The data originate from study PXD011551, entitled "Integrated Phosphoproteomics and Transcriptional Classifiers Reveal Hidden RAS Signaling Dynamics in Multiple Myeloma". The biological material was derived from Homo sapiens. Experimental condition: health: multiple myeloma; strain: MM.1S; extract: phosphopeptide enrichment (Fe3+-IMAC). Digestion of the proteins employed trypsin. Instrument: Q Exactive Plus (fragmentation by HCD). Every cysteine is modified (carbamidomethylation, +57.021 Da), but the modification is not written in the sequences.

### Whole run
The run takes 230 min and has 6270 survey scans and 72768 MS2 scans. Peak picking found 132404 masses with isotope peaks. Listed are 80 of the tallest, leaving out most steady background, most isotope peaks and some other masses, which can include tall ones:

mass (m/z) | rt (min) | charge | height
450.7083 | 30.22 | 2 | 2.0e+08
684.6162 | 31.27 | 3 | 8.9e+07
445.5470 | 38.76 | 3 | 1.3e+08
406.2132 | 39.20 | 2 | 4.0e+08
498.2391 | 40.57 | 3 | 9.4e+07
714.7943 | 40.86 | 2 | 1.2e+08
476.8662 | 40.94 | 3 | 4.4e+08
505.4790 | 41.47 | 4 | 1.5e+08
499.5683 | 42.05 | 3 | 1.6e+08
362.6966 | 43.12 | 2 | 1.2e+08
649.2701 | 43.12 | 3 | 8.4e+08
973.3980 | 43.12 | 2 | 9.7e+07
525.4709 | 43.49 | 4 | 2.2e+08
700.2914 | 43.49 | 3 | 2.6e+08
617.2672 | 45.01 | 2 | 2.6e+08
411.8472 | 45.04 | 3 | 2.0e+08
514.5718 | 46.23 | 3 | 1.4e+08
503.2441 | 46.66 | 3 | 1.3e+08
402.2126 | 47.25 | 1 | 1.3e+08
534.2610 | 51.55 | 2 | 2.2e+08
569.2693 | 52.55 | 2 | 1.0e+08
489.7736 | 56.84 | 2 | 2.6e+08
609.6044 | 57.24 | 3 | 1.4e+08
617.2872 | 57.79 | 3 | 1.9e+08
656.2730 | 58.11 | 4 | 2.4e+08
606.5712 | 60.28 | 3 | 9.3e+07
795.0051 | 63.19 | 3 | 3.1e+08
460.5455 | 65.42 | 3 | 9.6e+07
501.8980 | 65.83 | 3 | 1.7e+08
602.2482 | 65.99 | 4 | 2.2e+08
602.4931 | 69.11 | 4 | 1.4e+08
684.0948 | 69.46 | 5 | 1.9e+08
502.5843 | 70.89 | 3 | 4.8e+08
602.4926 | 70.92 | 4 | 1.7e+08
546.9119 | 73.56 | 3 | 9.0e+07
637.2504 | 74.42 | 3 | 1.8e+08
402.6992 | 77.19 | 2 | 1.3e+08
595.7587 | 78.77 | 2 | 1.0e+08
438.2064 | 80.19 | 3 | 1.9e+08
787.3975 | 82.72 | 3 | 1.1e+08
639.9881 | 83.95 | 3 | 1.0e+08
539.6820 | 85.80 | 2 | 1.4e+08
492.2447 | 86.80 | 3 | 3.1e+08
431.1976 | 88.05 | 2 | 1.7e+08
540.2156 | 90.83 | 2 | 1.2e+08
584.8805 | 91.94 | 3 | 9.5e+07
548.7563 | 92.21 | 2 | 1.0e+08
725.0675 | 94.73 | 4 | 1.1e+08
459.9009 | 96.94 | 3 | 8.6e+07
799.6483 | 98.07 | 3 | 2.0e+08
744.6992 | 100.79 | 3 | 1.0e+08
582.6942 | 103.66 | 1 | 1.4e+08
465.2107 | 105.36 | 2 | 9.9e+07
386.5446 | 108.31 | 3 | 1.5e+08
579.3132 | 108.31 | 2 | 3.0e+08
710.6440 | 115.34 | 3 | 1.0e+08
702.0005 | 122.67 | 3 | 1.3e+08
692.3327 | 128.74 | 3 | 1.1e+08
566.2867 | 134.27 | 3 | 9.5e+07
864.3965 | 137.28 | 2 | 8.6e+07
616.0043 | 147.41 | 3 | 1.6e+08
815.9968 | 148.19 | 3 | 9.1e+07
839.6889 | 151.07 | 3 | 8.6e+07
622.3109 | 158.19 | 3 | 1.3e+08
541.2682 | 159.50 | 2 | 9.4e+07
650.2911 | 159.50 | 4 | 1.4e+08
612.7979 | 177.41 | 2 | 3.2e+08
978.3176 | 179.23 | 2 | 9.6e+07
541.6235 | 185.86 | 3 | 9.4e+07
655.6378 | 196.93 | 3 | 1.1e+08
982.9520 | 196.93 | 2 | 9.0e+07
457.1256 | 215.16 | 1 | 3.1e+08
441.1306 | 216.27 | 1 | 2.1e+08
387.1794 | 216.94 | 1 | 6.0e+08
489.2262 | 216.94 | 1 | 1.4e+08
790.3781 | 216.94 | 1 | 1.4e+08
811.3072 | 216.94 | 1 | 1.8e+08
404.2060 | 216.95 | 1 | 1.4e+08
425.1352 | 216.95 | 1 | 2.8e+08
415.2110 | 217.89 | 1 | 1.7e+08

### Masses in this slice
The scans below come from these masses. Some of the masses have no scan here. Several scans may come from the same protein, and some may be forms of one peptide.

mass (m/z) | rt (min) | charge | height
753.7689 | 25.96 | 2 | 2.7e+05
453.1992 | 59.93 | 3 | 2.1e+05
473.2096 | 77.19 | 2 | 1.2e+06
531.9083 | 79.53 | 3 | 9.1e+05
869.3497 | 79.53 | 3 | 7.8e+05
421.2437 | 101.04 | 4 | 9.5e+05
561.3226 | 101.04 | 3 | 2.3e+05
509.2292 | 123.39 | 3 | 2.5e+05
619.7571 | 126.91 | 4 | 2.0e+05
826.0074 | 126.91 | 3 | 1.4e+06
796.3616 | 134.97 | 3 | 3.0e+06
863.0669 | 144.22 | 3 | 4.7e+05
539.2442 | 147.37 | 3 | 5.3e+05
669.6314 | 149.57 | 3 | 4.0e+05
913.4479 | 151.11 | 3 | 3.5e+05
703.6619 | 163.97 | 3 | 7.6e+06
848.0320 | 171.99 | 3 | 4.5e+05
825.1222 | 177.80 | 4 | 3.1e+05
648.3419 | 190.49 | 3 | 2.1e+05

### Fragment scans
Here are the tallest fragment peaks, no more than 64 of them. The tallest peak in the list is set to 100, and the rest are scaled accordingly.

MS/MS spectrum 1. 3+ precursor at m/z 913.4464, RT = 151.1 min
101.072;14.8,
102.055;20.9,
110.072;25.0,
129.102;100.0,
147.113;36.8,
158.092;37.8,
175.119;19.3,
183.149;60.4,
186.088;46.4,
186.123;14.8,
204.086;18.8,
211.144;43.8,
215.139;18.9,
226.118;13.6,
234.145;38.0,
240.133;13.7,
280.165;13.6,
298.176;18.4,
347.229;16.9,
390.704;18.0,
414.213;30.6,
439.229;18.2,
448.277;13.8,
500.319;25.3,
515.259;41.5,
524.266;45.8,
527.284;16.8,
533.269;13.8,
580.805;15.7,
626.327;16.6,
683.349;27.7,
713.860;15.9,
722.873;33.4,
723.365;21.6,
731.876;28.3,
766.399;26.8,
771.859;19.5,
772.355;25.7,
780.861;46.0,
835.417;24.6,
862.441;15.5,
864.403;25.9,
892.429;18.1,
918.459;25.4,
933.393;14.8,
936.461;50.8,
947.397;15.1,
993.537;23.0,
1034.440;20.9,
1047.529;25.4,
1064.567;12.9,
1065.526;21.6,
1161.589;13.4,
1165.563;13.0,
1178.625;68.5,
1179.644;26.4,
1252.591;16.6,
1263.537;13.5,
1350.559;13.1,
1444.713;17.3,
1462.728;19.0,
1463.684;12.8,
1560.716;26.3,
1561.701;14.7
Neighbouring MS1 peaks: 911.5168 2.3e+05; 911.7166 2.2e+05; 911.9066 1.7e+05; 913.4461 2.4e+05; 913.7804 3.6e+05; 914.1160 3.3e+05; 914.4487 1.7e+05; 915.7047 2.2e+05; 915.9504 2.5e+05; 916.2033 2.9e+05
First choice: NAGKGPTGPPSTLPLSTQTS[Phospho]SGSSTLSK
Probability correct: 65%
Lower-ranked matches: NAGKGPTGPPSTLPLSTQTSSGS[Phospho]STLSK, 15%; NAGKGPTGPPSTLPLSTQTSS[Phospho]GSSTLSK, 10%; NAGKGPTGPPSTLPLSTQTSSGSS[Phospho]TLSK, 5%
The fragments leave the site open.
Explained peaks, assuming the first:
Q immonium	101.072
y1-H2O	129.102
y1	147.113
a2	158.092
LP-CO internal	183.149
b2	186.088
GK internal	186.123
LP internal	211.144
TL internal	215.139
y2	234.145
PLS-H2O internal	280.165
PLS internal	298.176
y3	347.229
b9++	390.704
b10++	439.229
y4	448.277
b12-H2O++	524.266
PLSTQ internal	527.284
b12++	533.269
b13-H2O++	580.805
b7	626.327
b8	683.349
y15-H3PO4++	731.876
y8	766.399
y15-H2O++	771.859
y15-NH3++	772.355
y15++	780.861
y9-H3PO4	835.417
y9	933.393
y10-H3PO4	936.461
y10	1034.440
b12-H2O	1047.529
b12	1065.526
b13-NH3	1161.589
y12-H3PO4	1165.563
b13	1178.625
y13-H3PO4	1252.591
y12	1263.537
y15-H3PO4	1462.728
y15	1560.716

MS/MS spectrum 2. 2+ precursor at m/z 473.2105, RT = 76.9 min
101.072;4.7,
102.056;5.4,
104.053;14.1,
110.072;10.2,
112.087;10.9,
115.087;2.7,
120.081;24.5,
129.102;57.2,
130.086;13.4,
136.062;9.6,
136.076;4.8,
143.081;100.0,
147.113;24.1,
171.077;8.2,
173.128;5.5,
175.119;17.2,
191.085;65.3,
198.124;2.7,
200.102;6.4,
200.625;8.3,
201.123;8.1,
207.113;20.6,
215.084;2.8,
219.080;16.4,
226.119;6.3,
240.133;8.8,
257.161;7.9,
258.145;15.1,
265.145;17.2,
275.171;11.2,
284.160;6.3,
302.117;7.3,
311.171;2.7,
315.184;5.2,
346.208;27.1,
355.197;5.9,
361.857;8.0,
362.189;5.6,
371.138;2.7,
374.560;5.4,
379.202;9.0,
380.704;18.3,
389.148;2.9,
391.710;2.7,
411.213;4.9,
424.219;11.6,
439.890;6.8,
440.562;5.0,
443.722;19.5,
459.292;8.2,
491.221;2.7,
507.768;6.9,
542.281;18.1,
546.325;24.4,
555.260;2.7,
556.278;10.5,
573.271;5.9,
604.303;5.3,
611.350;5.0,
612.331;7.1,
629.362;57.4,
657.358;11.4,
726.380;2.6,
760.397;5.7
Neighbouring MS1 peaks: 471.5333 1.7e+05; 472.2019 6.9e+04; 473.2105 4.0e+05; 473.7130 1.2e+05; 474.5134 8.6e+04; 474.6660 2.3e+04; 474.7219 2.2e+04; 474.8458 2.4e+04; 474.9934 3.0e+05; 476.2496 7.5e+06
First choice: SMT[Phospho]SLAQK
Probability correct: 98%
Explained peaks:
Q immonium	101.072
M immonium	104.053
y1-H2O	129.102
y1-NH3	130.086
y1	147.113
a2	191.085
b2	219.080
y2-H2O	257.161
y2-NH3	258.145
y2	275.171
b3-H3PO4	302.117
y6-H3PO4++	315.184
y3	346.208
y7-H3PO4++	380.704
b4-H3PO4	389.148
precursor-H3PO4++	424.219
y4	459.292
y5	546.325
b6-H3PO4	573.271
y6-H3PO4	629.362
y7-H3PO4	760.397

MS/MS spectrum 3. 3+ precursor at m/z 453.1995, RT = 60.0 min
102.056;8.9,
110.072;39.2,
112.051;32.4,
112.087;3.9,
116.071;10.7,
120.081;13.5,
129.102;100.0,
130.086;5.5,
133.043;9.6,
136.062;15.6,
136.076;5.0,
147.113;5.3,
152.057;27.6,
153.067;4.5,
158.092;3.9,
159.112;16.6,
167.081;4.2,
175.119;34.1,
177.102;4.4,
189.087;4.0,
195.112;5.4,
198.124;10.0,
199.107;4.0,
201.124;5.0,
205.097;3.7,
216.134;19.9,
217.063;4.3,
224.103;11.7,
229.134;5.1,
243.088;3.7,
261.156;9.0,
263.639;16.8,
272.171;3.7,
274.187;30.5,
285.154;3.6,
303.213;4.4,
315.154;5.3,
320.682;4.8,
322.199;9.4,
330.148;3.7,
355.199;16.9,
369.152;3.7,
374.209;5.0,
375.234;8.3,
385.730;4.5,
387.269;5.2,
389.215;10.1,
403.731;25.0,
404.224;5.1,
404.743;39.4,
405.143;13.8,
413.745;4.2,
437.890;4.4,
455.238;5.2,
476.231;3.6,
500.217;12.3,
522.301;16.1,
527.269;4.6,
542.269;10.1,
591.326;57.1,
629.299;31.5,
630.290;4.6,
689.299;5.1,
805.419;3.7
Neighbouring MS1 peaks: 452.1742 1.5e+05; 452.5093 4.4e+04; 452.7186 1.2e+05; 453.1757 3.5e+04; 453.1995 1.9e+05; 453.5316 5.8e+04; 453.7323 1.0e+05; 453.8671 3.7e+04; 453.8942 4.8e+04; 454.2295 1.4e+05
First choice: STS[Phospho]M[Oxidation]LISSGHNK
Probability correct: 80%
Lower-ranked matches: S[Phospho]TSM[Oxidation]LISSGHNK, 10%
The fragments leave the site open.
Explained peaks, assuming the first:
H immonium	110.072
y1-H2O	129.102
y1-NH3	130.086
y1	147.113
b2	189.087
y2	261.156
y6++	315.154
b4-H3PO4	405.143
y4	455.238
y5	542.269
y6	629.299

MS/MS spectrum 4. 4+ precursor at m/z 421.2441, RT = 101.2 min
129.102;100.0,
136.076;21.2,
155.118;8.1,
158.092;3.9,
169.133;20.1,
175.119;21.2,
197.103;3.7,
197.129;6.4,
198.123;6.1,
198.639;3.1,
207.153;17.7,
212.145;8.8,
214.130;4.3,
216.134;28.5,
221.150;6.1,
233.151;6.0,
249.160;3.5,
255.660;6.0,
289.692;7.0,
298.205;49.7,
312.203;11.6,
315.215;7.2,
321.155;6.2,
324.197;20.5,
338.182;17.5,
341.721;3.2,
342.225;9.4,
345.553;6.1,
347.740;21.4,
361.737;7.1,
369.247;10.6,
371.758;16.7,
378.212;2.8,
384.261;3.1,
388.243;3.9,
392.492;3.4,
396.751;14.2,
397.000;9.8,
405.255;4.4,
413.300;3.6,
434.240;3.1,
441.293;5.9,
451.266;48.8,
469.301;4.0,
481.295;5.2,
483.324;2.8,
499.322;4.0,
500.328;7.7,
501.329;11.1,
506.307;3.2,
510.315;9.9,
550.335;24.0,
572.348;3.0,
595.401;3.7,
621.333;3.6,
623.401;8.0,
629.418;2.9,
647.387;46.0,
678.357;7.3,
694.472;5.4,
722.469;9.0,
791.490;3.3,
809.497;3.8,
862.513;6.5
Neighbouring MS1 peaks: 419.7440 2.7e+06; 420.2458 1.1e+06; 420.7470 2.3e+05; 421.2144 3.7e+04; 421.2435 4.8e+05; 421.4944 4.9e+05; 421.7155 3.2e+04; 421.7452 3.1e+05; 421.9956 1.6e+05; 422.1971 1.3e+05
First choice: GRKVS[Phospho]IVSKPVLYR
Probability correct: 99%
Explained peaks:
Y immonium	136.076
y1-NH3	158.092
PV-CO internal	169.133
y1	175.119
b2-NH3	197.103
PV internal	197.129
SK-H2O internal	198.123
b4-H2O++	212.145
b2	214.130
SK internal	216.134
b4++	221.150
b5-H3PO4++	255.660
b6-H3PO4++	312.203
y2-NH3	321.155
y5++	324.197
y2	338.182
b3	342.225
b7-H3PO4++	361.737
b10+++	378.212
y6++	388.243
precursor-H3PO4++++	396.751
precursor-H3PO4++++ M+1	397.000
b8-H3PO4++	405.255
a4	413.300
y3-NH3	434.240
b4	441.293
y3	451.266
b9-H3PO4++	469.301
y8++	481.295
b5-H3PO4	510.315
y4	550.335
y10-H3PO4++	572.348
y10++	621.333
b6-H3PO4	623.401
y5	647.387
b7-H3PO4	722.469
b8-H3PO4	809.497
y7	862.513

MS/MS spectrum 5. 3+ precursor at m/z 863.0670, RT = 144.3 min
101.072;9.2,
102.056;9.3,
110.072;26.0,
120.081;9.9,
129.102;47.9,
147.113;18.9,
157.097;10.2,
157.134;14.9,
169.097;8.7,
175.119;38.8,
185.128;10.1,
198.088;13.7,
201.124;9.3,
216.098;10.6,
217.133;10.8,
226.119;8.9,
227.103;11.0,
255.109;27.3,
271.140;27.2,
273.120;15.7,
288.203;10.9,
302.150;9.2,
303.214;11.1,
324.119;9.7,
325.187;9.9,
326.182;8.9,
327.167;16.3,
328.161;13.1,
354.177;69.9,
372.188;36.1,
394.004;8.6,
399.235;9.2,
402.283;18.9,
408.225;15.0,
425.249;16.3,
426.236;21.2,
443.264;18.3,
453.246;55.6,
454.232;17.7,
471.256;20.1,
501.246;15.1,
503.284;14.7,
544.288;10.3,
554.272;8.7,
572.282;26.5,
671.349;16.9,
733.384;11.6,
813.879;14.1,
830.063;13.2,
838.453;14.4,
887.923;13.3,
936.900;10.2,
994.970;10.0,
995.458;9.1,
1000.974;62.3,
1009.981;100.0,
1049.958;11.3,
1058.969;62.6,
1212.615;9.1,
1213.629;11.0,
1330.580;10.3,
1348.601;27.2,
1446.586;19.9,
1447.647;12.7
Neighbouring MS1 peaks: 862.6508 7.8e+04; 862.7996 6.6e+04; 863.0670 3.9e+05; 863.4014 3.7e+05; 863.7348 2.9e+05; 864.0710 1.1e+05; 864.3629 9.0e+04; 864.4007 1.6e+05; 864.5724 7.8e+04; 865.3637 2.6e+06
First choice: VGNTVPFGAGAAVGGGGGSSSS[Phospho]SEDVKR
Probability correct: 30%
Lower-ranked matches: VGNTVPFGAGAAVGGGGGSSS[Phospho]SSEDVKR, 30%; VGNTVPFGAGAAVGGGGGSS[Phospho]SSSEDVKR, 15%; VGNTVPFGAGAAVGGGGGS[Phospho]SSSSEDVKR, 15%
The fragments leave the site open.
Explained peaks, assuming the first:
E immonium	102.056
F immonium	120.081
a2	129.102
b2	157.097
y1	175.119
NT-H2O internal	198.088
TV internal	201.124
NT internal	216.098
GNT-H2O internal	255.109
b3	271.140
GNT internal	273.120
PFG internal	302.150
y2	303.214
b4-H2O	354.177
b4	372.188
y3	402.283
a5	443.264
b5-H2O	453.246
b5-NH3	454.232
b5	471.256
PFGAGA internal	501.246
y6	733.384
y21-H3PO4++	887.923
y21++	936.900
y23-H3PO4++	1009.981
y23-H2O++	1049.958
y23++	1058.969
y15-H3PO4	1348.601
y15	1446.586

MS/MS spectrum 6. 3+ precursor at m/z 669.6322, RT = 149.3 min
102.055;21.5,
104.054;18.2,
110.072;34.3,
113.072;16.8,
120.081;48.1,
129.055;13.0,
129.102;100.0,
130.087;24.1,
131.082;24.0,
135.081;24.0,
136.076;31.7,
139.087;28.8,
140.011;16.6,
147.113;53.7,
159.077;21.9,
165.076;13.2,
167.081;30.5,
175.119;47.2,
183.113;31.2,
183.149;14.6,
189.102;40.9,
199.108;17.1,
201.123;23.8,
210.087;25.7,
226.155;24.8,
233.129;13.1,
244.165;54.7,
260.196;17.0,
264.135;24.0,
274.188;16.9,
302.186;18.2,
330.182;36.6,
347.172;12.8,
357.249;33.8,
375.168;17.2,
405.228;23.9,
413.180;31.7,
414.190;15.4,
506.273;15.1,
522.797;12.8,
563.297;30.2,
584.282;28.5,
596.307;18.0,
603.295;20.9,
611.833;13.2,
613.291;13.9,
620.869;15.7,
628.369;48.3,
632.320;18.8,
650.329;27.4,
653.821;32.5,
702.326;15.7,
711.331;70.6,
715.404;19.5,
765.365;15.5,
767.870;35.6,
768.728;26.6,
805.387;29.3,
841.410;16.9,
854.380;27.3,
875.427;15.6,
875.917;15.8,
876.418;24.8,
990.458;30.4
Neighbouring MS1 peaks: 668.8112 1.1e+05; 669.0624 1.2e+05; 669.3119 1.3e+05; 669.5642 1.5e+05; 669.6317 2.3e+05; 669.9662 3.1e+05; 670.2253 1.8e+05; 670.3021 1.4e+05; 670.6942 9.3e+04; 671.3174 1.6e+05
First choice: ASS[Phospho]FLDTSKDCSPSSPLK
Probability correct: 95%
Explained peaks:
F immonium	120.081
y1-H2O	129.102
y1-NH3	130.087
a2	131.082
y1	147.113
b2	159.077
y2	260.196
y3	357.249
b4-H3PO4	375.168
y11++	603.295
y6	628.369
y12++	653.821
y13-H2O++	702.326
y13++	711.331
y7	715.404
y14++	767.870
y15++	841.410
y8	875.427
y16-H3PO4++	875.917
y16-H3PO4++ M+1	876.418
y9	990.458

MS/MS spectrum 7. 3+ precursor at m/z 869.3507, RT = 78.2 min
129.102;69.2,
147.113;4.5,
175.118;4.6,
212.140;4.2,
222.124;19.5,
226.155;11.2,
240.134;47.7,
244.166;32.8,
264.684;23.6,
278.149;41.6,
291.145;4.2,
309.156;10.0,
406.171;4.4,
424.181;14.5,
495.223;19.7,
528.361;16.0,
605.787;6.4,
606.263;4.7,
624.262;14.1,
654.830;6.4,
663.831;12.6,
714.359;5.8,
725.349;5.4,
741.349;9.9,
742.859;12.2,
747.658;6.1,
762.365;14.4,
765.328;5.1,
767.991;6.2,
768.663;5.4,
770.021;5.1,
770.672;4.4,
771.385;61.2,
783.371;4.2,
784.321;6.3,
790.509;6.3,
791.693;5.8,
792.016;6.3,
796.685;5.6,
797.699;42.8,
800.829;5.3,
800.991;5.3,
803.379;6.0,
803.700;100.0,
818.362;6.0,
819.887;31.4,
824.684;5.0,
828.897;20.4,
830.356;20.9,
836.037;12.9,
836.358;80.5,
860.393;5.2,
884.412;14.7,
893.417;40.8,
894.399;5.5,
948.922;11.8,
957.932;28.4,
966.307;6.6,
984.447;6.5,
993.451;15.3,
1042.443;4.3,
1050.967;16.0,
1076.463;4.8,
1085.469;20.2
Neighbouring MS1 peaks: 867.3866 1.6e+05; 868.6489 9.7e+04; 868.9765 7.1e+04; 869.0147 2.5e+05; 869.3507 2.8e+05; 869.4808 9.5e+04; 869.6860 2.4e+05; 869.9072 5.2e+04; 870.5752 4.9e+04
First choice: no peptide assigned

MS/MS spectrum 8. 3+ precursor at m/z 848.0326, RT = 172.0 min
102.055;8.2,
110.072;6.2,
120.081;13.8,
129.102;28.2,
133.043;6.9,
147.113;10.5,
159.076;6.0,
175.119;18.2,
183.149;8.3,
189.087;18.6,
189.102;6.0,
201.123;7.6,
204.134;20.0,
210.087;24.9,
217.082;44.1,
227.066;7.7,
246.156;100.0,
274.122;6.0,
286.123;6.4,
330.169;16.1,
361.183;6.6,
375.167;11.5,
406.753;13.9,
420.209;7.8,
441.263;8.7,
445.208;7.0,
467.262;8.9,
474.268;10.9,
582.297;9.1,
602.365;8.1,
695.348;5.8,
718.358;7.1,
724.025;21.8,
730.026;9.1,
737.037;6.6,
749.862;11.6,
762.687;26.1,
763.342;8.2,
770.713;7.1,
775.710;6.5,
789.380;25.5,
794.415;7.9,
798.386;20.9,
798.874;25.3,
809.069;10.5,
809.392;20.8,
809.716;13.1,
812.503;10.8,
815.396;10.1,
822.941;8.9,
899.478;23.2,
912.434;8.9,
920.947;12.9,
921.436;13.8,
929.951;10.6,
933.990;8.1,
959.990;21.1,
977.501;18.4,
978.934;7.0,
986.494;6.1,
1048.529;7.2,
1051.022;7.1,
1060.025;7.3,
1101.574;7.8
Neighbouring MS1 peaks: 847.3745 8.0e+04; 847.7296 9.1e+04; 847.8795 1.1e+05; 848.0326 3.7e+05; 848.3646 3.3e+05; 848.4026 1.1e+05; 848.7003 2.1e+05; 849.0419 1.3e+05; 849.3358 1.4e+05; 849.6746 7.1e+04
Against scan 6, the neutral mass is about 535.20 Da heavier. Shared peaks include scan 6's b2. Moved by the same mass, divided by the ion's charge: that scan's y12++ to 921.436 (y16++ here), y13++ to 978.934 (y17++ here).
First choice: ASS[Phospho]FLDTSKDCSPSS[Phospho]PLKLDAR
Probability correct: 75%
Lower-ranked matches: AS[Phospho]SFLDTSKDCSPSS[Phospho]PLKLDAR, 10%
The fragments leave the site open.
Explained peaks, assuming the first:
F immonium	120.081
C(cam) immonium	133.043
b2	159.076
y1	175.119
y2	246.156
LDT internal	330.169
y3	361.183
b4-H3PO4	375.167
y7++	406.753
y8-H3PO4++	441.263
y4	474.268
y10++	582.297
y5	602.365
y13++	763.342
y7	812.503
y16++	921.436
y17-H3PO4++	929.951
y17++	978.934
y18-H3PO4++	986.494
y9-H2O	1048.529
y19-H3PO4++	1060.025

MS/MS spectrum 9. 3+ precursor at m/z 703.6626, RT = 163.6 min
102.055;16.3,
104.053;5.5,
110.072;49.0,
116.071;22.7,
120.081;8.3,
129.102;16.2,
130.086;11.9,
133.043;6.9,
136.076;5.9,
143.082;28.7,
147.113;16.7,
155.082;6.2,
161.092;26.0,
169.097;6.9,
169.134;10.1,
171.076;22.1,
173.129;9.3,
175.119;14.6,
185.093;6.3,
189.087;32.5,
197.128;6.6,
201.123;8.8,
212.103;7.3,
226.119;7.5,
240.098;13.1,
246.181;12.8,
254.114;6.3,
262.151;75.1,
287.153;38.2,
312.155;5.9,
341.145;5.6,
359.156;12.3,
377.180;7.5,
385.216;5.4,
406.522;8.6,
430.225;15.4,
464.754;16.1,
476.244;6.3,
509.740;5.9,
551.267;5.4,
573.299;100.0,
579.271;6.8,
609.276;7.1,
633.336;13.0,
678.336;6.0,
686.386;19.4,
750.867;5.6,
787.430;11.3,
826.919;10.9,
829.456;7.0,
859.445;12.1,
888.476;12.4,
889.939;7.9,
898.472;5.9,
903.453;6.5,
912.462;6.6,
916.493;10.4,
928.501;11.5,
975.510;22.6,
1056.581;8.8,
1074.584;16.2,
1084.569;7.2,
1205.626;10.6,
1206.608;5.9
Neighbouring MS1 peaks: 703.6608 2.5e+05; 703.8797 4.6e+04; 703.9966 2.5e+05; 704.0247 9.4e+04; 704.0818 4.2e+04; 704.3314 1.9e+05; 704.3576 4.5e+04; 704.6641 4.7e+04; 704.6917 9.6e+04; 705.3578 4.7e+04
First choice: STST[Phospho]PNVHMVSTTLPVDSR
Probability correct: 65%
Lower-ranked matches: STS[Phospho]TPNVHMVSTTLPVDSR, 25%
The fragments leave the site open.
Explained peaks, assuming the first:
M immonium	104.053
H immonium	110.072
a2	161.092
PV-CO internal	169.134
b2-H2O	171.076
y1	175.119
b2	189.087
PV internal	197.128
PN internal	212.103
y2	262.151
y5++	287.153
PVD internal	312.155
b4-H3PO4	359.156
y3	377.180
y7-H2O++	385.216
y4	476.244
y5	573.299
PNVHM internal	579.271
PNVHMV internal	678.336
y6	686.386
y7	787.430
y15++	826.919
y8	888.476
y9	975.510
y10-H2O	1056.581
y10	1074.584
y11	1205.626

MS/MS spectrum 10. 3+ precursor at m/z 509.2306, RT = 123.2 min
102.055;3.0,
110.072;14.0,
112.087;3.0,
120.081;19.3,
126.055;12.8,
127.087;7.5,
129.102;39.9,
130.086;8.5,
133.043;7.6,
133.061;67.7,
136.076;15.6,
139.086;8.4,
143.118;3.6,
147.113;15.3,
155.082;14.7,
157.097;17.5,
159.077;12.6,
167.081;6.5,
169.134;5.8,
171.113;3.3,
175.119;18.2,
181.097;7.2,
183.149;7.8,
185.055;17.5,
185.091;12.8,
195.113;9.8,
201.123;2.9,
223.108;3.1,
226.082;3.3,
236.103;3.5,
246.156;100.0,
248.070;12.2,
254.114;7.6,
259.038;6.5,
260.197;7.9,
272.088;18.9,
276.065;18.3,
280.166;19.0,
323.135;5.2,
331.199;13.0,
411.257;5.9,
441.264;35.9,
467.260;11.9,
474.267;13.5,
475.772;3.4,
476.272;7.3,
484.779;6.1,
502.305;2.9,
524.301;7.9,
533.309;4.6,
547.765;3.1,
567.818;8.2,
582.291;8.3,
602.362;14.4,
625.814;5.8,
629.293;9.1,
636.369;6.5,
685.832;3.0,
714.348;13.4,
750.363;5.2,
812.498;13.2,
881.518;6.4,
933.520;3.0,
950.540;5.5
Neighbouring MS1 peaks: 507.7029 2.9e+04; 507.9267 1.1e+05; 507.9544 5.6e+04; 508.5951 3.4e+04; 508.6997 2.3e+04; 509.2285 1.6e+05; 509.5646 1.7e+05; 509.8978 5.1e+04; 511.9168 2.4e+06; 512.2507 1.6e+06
First choice: DCSPSS[Phospho]PLKLDAR
Probability correct: 98%
Explained peaks:
R-NH3 immonium	112.087
C(cam) immonium	133.043
y1	175.119
y3++	181.097
y2	246.156
a2	248.070
b2	276.065
y8-H3PO4++	441.264
y4	474.267
y9-H3PO4++	484.779
y10-H3PO4++	533.309
y10++	582.291
y5	602.362
y11++	625.814
y7	812.498
y8-H3PO4	881.518

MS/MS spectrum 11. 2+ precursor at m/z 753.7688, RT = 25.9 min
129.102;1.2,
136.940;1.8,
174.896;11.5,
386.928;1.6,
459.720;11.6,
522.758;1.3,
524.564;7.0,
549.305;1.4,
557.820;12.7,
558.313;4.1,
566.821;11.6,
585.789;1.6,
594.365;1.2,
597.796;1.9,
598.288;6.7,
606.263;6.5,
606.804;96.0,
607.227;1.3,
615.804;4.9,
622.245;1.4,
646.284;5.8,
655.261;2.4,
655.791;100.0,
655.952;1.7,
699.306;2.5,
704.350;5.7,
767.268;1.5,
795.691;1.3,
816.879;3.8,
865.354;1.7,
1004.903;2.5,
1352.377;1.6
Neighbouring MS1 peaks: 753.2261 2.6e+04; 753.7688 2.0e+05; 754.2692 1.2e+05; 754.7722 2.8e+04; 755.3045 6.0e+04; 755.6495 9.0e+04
First choice: no confident match

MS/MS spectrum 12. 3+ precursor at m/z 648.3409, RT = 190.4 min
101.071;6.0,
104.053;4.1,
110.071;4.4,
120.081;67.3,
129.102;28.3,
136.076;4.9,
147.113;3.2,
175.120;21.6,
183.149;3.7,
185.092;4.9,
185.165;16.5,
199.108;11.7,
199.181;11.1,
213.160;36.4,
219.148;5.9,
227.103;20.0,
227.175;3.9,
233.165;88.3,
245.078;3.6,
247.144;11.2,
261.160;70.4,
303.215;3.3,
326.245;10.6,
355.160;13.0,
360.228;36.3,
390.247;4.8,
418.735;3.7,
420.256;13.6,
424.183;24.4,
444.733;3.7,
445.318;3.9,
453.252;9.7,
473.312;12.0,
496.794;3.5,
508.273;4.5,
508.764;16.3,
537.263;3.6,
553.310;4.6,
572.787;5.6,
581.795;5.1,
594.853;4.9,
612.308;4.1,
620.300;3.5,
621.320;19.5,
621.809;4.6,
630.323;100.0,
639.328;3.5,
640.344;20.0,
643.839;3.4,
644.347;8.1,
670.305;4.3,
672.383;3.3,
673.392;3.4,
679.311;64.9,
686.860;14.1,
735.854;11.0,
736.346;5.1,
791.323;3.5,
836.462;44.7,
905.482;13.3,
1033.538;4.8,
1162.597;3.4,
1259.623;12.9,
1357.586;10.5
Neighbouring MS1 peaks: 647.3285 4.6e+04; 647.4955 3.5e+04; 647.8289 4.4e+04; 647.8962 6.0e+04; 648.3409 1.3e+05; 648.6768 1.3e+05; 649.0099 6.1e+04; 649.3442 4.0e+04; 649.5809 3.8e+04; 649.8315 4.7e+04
First choice: LFVLLPEQS[Phospho]PVSYSKR
Probability correct: 99%
Explained peaks:
Q immonium	101.071
F immonium	120.081
Y immonium	136.076
y1	175.120
VL-CO internal	185.165
PE-CO internal	199.108
LL-CO internal	199.181
VL internal	213.160
FV-CO internal	219.148
PE internal	227.103
LL internal	227.175
a2	233.165
FV internal	247.144
b2	261.160
y2	303.215
VLL internal	326.245
PEQ internal	355.160
b3	360.228
y3	390.247
y7++	418.735
a4	445.318
b4	473.312
y4	553.310
y10-H3PO4++	581.795
y11-H3PO4++	630.323
y5	640.344
y11-H2O++	670.305
y11++	679.311
y12-H3PO4++	686.860
y12++	735.854
y7	836.462
y8-H3PO4	905.482
y9-H3PO4	1033.538
y10-H3PO4	1162.597

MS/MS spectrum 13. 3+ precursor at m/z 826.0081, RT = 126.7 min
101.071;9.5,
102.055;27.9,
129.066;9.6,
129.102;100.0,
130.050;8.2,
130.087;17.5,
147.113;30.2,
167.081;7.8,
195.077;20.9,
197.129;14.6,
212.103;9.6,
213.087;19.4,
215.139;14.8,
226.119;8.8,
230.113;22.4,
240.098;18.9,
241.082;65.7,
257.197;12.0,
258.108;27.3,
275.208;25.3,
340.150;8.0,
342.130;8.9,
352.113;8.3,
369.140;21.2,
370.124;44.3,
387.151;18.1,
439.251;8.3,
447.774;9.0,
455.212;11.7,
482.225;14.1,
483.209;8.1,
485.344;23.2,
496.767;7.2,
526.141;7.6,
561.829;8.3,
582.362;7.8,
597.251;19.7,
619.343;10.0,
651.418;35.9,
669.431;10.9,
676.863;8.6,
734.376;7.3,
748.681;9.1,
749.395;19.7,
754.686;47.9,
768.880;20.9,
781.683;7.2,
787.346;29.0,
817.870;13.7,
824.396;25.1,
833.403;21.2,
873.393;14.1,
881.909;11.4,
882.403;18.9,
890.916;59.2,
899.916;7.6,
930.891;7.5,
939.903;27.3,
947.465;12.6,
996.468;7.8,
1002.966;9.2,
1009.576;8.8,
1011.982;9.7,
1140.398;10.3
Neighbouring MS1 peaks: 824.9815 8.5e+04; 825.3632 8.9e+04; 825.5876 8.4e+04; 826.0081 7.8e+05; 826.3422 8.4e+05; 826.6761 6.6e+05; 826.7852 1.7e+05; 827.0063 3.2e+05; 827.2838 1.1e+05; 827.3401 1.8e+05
First choice: QEEIDES[Phospho]DDDLDDKPS[Phospho]PIKK
Probability correct: 99%
Explained peaks:
a1	101.071
E immonium	102.055
y1-H2O	129.102
y1-NH3	130.087
y1	147.113
a2	230.113
b2-H2O	240.098
b2-NH3	241.082
y2-H2O	257.197
b2	258.108
y2	275.208
b3-H2O	369.140
b3-NH3	370.124
b3	387.151
y7++	439.251
y8-H3PO4++	447.774
b4-H2O	482.225
b4-NH3	483.209
y4	485.344
y8++	496.767
y10-H3PO4++	561.829
b5-H2O	597.251
y11-H3PO4++	619.343
y6-H3PO4	651.418
y12-H3PO4++	676.863
y13-H3PO4++	734.376
y6	749.395
y14-H3PO4++	817.870
y16-H3PO4++	939.903
y9-H3PO4	1009.576

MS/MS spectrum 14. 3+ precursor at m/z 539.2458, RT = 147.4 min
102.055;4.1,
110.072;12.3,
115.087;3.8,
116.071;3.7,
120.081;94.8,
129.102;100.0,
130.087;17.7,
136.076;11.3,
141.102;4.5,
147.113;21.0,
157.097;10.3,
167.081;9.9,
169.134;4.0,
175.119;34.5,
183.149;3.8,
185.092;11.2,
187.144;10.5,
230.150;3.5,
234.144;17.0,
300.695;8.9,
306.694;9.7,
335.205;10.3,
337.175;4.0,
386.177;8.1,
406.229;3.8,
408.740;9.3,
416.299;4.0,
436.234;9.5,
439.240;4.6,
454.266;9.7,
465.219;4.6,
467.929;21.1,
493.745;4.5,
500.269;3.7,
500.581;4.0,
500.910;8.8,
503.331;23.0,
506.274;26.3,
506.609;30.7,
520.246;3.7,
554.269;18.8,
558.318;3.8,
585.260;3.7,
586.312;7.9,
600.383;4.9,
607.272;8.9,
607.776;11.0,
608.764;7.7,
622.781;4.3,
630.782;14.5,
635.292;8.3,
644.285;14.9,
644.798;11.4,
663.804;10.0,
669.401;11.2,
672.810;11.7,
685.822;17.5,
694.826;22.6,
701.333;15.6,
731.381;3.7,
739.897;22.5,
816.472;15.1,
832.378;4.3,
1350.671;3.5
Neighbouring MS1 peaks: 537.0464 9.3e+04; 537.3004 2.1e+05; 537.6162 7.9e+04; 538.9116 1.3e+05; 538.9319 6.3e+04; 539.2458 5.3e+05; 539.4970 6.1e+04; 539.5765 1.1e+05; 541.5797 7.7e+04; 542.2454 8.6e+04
First choice: SPSPEFS[Phospho]GM[Oxidation]PRISK
Probability correct: 60%
Lower-ranked matches: SPS[Phospho]PEFSGM[Oxidation]PRISK, 15%; S[Phospho]PSPEFSGM[Oxidation]PRISK, 10%
The fragments leave the site open.
Explained peaks, assuming the first:
E immonium	102.055
F immonium	120.081
y1-H2O	129.102
y1-NH3	130.087
y1	147.113
a2	157.097
b2-H2O	167.081
b2	185.092
y2	234.144
y5++	300.695
y4	503.331
y5	600.383
y11-H2O++	663.804
y11++	672.810

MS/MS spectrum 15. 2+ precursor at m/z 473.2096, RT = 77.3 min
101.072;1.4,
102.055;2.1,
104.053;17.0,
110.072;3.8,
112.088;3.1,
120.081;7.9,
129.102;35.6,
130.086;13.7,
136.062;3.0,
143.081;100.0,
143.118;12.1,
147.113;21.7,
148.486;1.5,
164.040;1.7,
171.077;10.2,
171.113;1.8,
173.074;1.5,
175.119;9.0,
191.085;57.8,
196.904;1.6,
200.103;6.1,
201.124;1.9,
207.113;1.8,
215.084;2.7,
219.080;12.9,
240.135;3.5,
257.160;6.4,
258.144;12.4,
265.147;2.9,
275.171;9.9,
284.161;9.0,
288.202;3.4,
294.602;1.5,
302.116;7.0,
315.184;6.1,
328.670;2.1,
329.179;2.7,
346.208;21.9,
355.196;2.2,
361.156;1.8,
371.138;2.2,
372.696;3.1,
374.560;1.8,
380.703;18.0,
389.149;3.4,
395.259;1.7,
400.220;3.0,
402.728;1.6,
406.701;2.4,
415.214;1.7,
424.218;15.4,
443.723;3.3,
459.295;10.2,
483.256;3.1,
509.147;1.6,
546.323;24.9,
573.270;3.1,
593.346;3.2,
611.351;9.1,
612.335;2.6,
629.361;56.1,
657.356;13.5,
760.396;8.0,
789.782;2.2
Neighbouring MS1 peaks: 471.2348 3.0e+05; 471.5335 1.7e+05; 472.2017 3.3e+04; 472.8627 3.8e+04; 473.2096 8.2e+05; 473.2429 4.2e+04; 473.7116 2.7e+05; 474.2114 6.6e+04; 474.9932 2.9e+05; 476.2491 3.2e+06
Same precursor as scan 2 and at about the same time. Shared peaks include scan 2's b2, y1, y2, y3, y4 and y5.
First choice: SMT[Phospho]SLAQK
Probability correct: 99%
Explained peaks:
Q immonium	101.072
M immonium	104.053
y1-H2O	129.102
y1-NH3	130.086
y1	147.113
a2	191.085
AQ internal	200.103
SL internal	201.124
b2	219.080
y2-H2O	257.160
y2-NH3	258.144
y2	275.171
b3-H3PO4	302.116
y6-H3PO4++	315.184
y3-NH3	329.179
y3	346.208
y7-H3PO4++	380.703
b4-H3PO4	389.149
SLAQ internal	400.220
precursor-H3PO4++	424.218
y4	459.295
y5	546.323
b6-H3PO4	573.270
y6-H3PO4	629.361
y7-H3PO4	760.396

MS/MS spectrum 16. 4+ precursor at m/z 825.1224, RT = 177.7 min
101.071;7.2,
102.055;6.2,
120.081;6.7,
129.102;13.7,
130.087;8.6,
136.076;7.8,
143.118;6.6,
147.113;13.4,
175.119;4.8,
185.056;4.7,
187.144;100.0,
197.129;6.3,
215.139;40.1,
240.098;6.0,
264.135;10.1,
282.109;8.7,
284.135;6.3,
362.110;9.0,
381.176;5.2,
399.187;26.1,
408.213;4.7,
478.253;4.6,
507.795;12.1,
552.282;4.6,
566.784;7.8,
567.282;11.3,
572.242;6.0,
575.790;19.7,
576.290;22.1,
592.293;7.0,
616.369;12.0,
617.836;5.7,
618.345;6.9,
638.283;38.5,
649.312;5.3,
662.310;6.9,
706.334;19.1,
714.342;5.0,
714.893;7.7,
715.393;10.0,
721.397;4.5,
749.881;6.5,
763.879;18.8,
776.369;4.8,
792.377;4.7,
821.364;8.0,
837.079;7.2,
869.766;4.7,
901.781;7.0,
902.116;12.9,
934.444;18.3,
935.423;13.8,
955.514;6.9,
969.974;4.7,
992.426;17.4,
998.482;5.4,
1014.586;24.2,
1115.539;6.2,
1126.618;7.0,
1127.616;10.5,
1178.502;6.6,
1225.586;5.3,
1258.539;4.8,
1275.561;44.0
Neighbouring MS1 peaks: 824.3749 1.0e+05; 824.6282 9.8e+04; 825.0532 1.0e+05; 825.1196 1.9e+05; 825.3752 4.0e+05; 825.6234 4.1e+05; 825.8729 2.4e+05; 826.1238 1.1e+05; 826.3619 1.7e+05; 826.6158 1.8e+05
First choice: TLS[Phospho]DPPS[Phospho]PLPHGPPNKGAVPWGNDGGPSSSSK
Probability correct: 85%
Explained peaks:
y1-H2O	129.102
y1-NH3	130.087
y1	147.113
a2	187.144
b2-H2O	197.129
b2	215.139
PPS[Phospho] internal	362.110
b4-H3PO4	399.187
y4	408.213
y6	592.293
y13++	638.283
y7	649.312
y8	706.334
y15-H2O++	714.342
y9	821.364
y28+++	934.444
y10	935.423
y20++	969.974
y11	992.426
y21++	998.482
y23++	1115.539
y12	1178.502
y13-NH3	1258.539
y13	1275.561

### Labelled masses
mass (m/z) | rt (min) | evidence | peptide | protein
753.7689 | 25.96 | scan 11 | unassigned | -
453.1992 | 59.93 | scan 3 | STS[Phospho]M[Oxidation]LISSGHNK (site uncertain) | DMXL1
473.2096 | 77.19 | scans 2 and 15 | SMT[Phospho]SLAQK | DMXL1
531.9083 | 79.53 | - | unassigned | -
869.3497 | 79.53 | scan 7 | unassigned | -
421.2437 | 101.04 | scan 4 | GRKVS[Phospho]IVSKPVLYR | ARHGAP35
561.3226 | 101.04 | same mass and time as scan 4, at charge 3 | GRKVS[Phospho]IVSKPVLYR | ARHGAP35
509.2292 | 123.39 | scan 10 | DCSPSS[Phospho]PLKLDAR | DMXL1
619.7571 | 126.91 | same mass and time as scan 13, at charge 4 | QEEIDES[Phospho]DDDLDDKPS[Phospho]PIKK | ASAP1
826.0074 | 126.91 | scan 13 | QEEIDES[Phospho]DDDLDDKPS[Phospho]PIKK | ASAP1
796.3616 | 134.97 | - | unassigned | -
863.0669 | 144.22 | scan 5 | VGNTVPFGAGAAVGGGGGSSSS[Phospho]SEDVKR (site uncertain) | IRS1
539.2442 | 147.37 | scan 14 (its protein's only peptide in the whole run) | SPSPEFS[Phospho]GM[Oxidation]PRISK (site uncertain) | FOLH1B (or a close relative) (rests on one peptide)
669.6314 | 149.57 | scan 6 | ASS[Phospho]FLDTSKDCSPSSPLK | DMXL1
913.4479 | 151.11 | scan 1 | NAGKGPTGPPSTLPLSTQTS[Phospho]SGSSTLSK (site uncertain) | ASAP1
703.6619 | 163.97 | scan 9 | STST[Phospho]PNVHMVSTTLPVDSR (site uncertain) | RAF1
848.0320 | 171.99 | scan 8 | ASS[Phospho]FLDTSKDCSPSS[Phospho]PLKLDAR (site uncertain) | DMXL1
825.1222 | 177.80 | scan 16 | TLS[Phospho]DPPS[Phospho]PLPHGPPNKGAVPWGNDGGPSSSSK | ASAP1
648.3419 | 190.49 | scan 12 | LFVLLPEQS[Phospho]PVSYSKR | USP47

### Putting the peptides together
- Scans 1, 13 and 16: 3 peptides of Arf-GAP with SH3 domain, ANK repeat and PH domain-containing protein 1 (ASAP1, Q9ULH1). These scans cover residues 711-730, 797-824 and 837-868 of its 1129 residues.
- Scans 2, 3, 6, 8, 10 and 15: 5 peptides of DmX-like protein 1 (DMXL1, Q9Y485). These scans cover residues 572-583, 1285-1292 and 1894-1915 of its 3027 residues.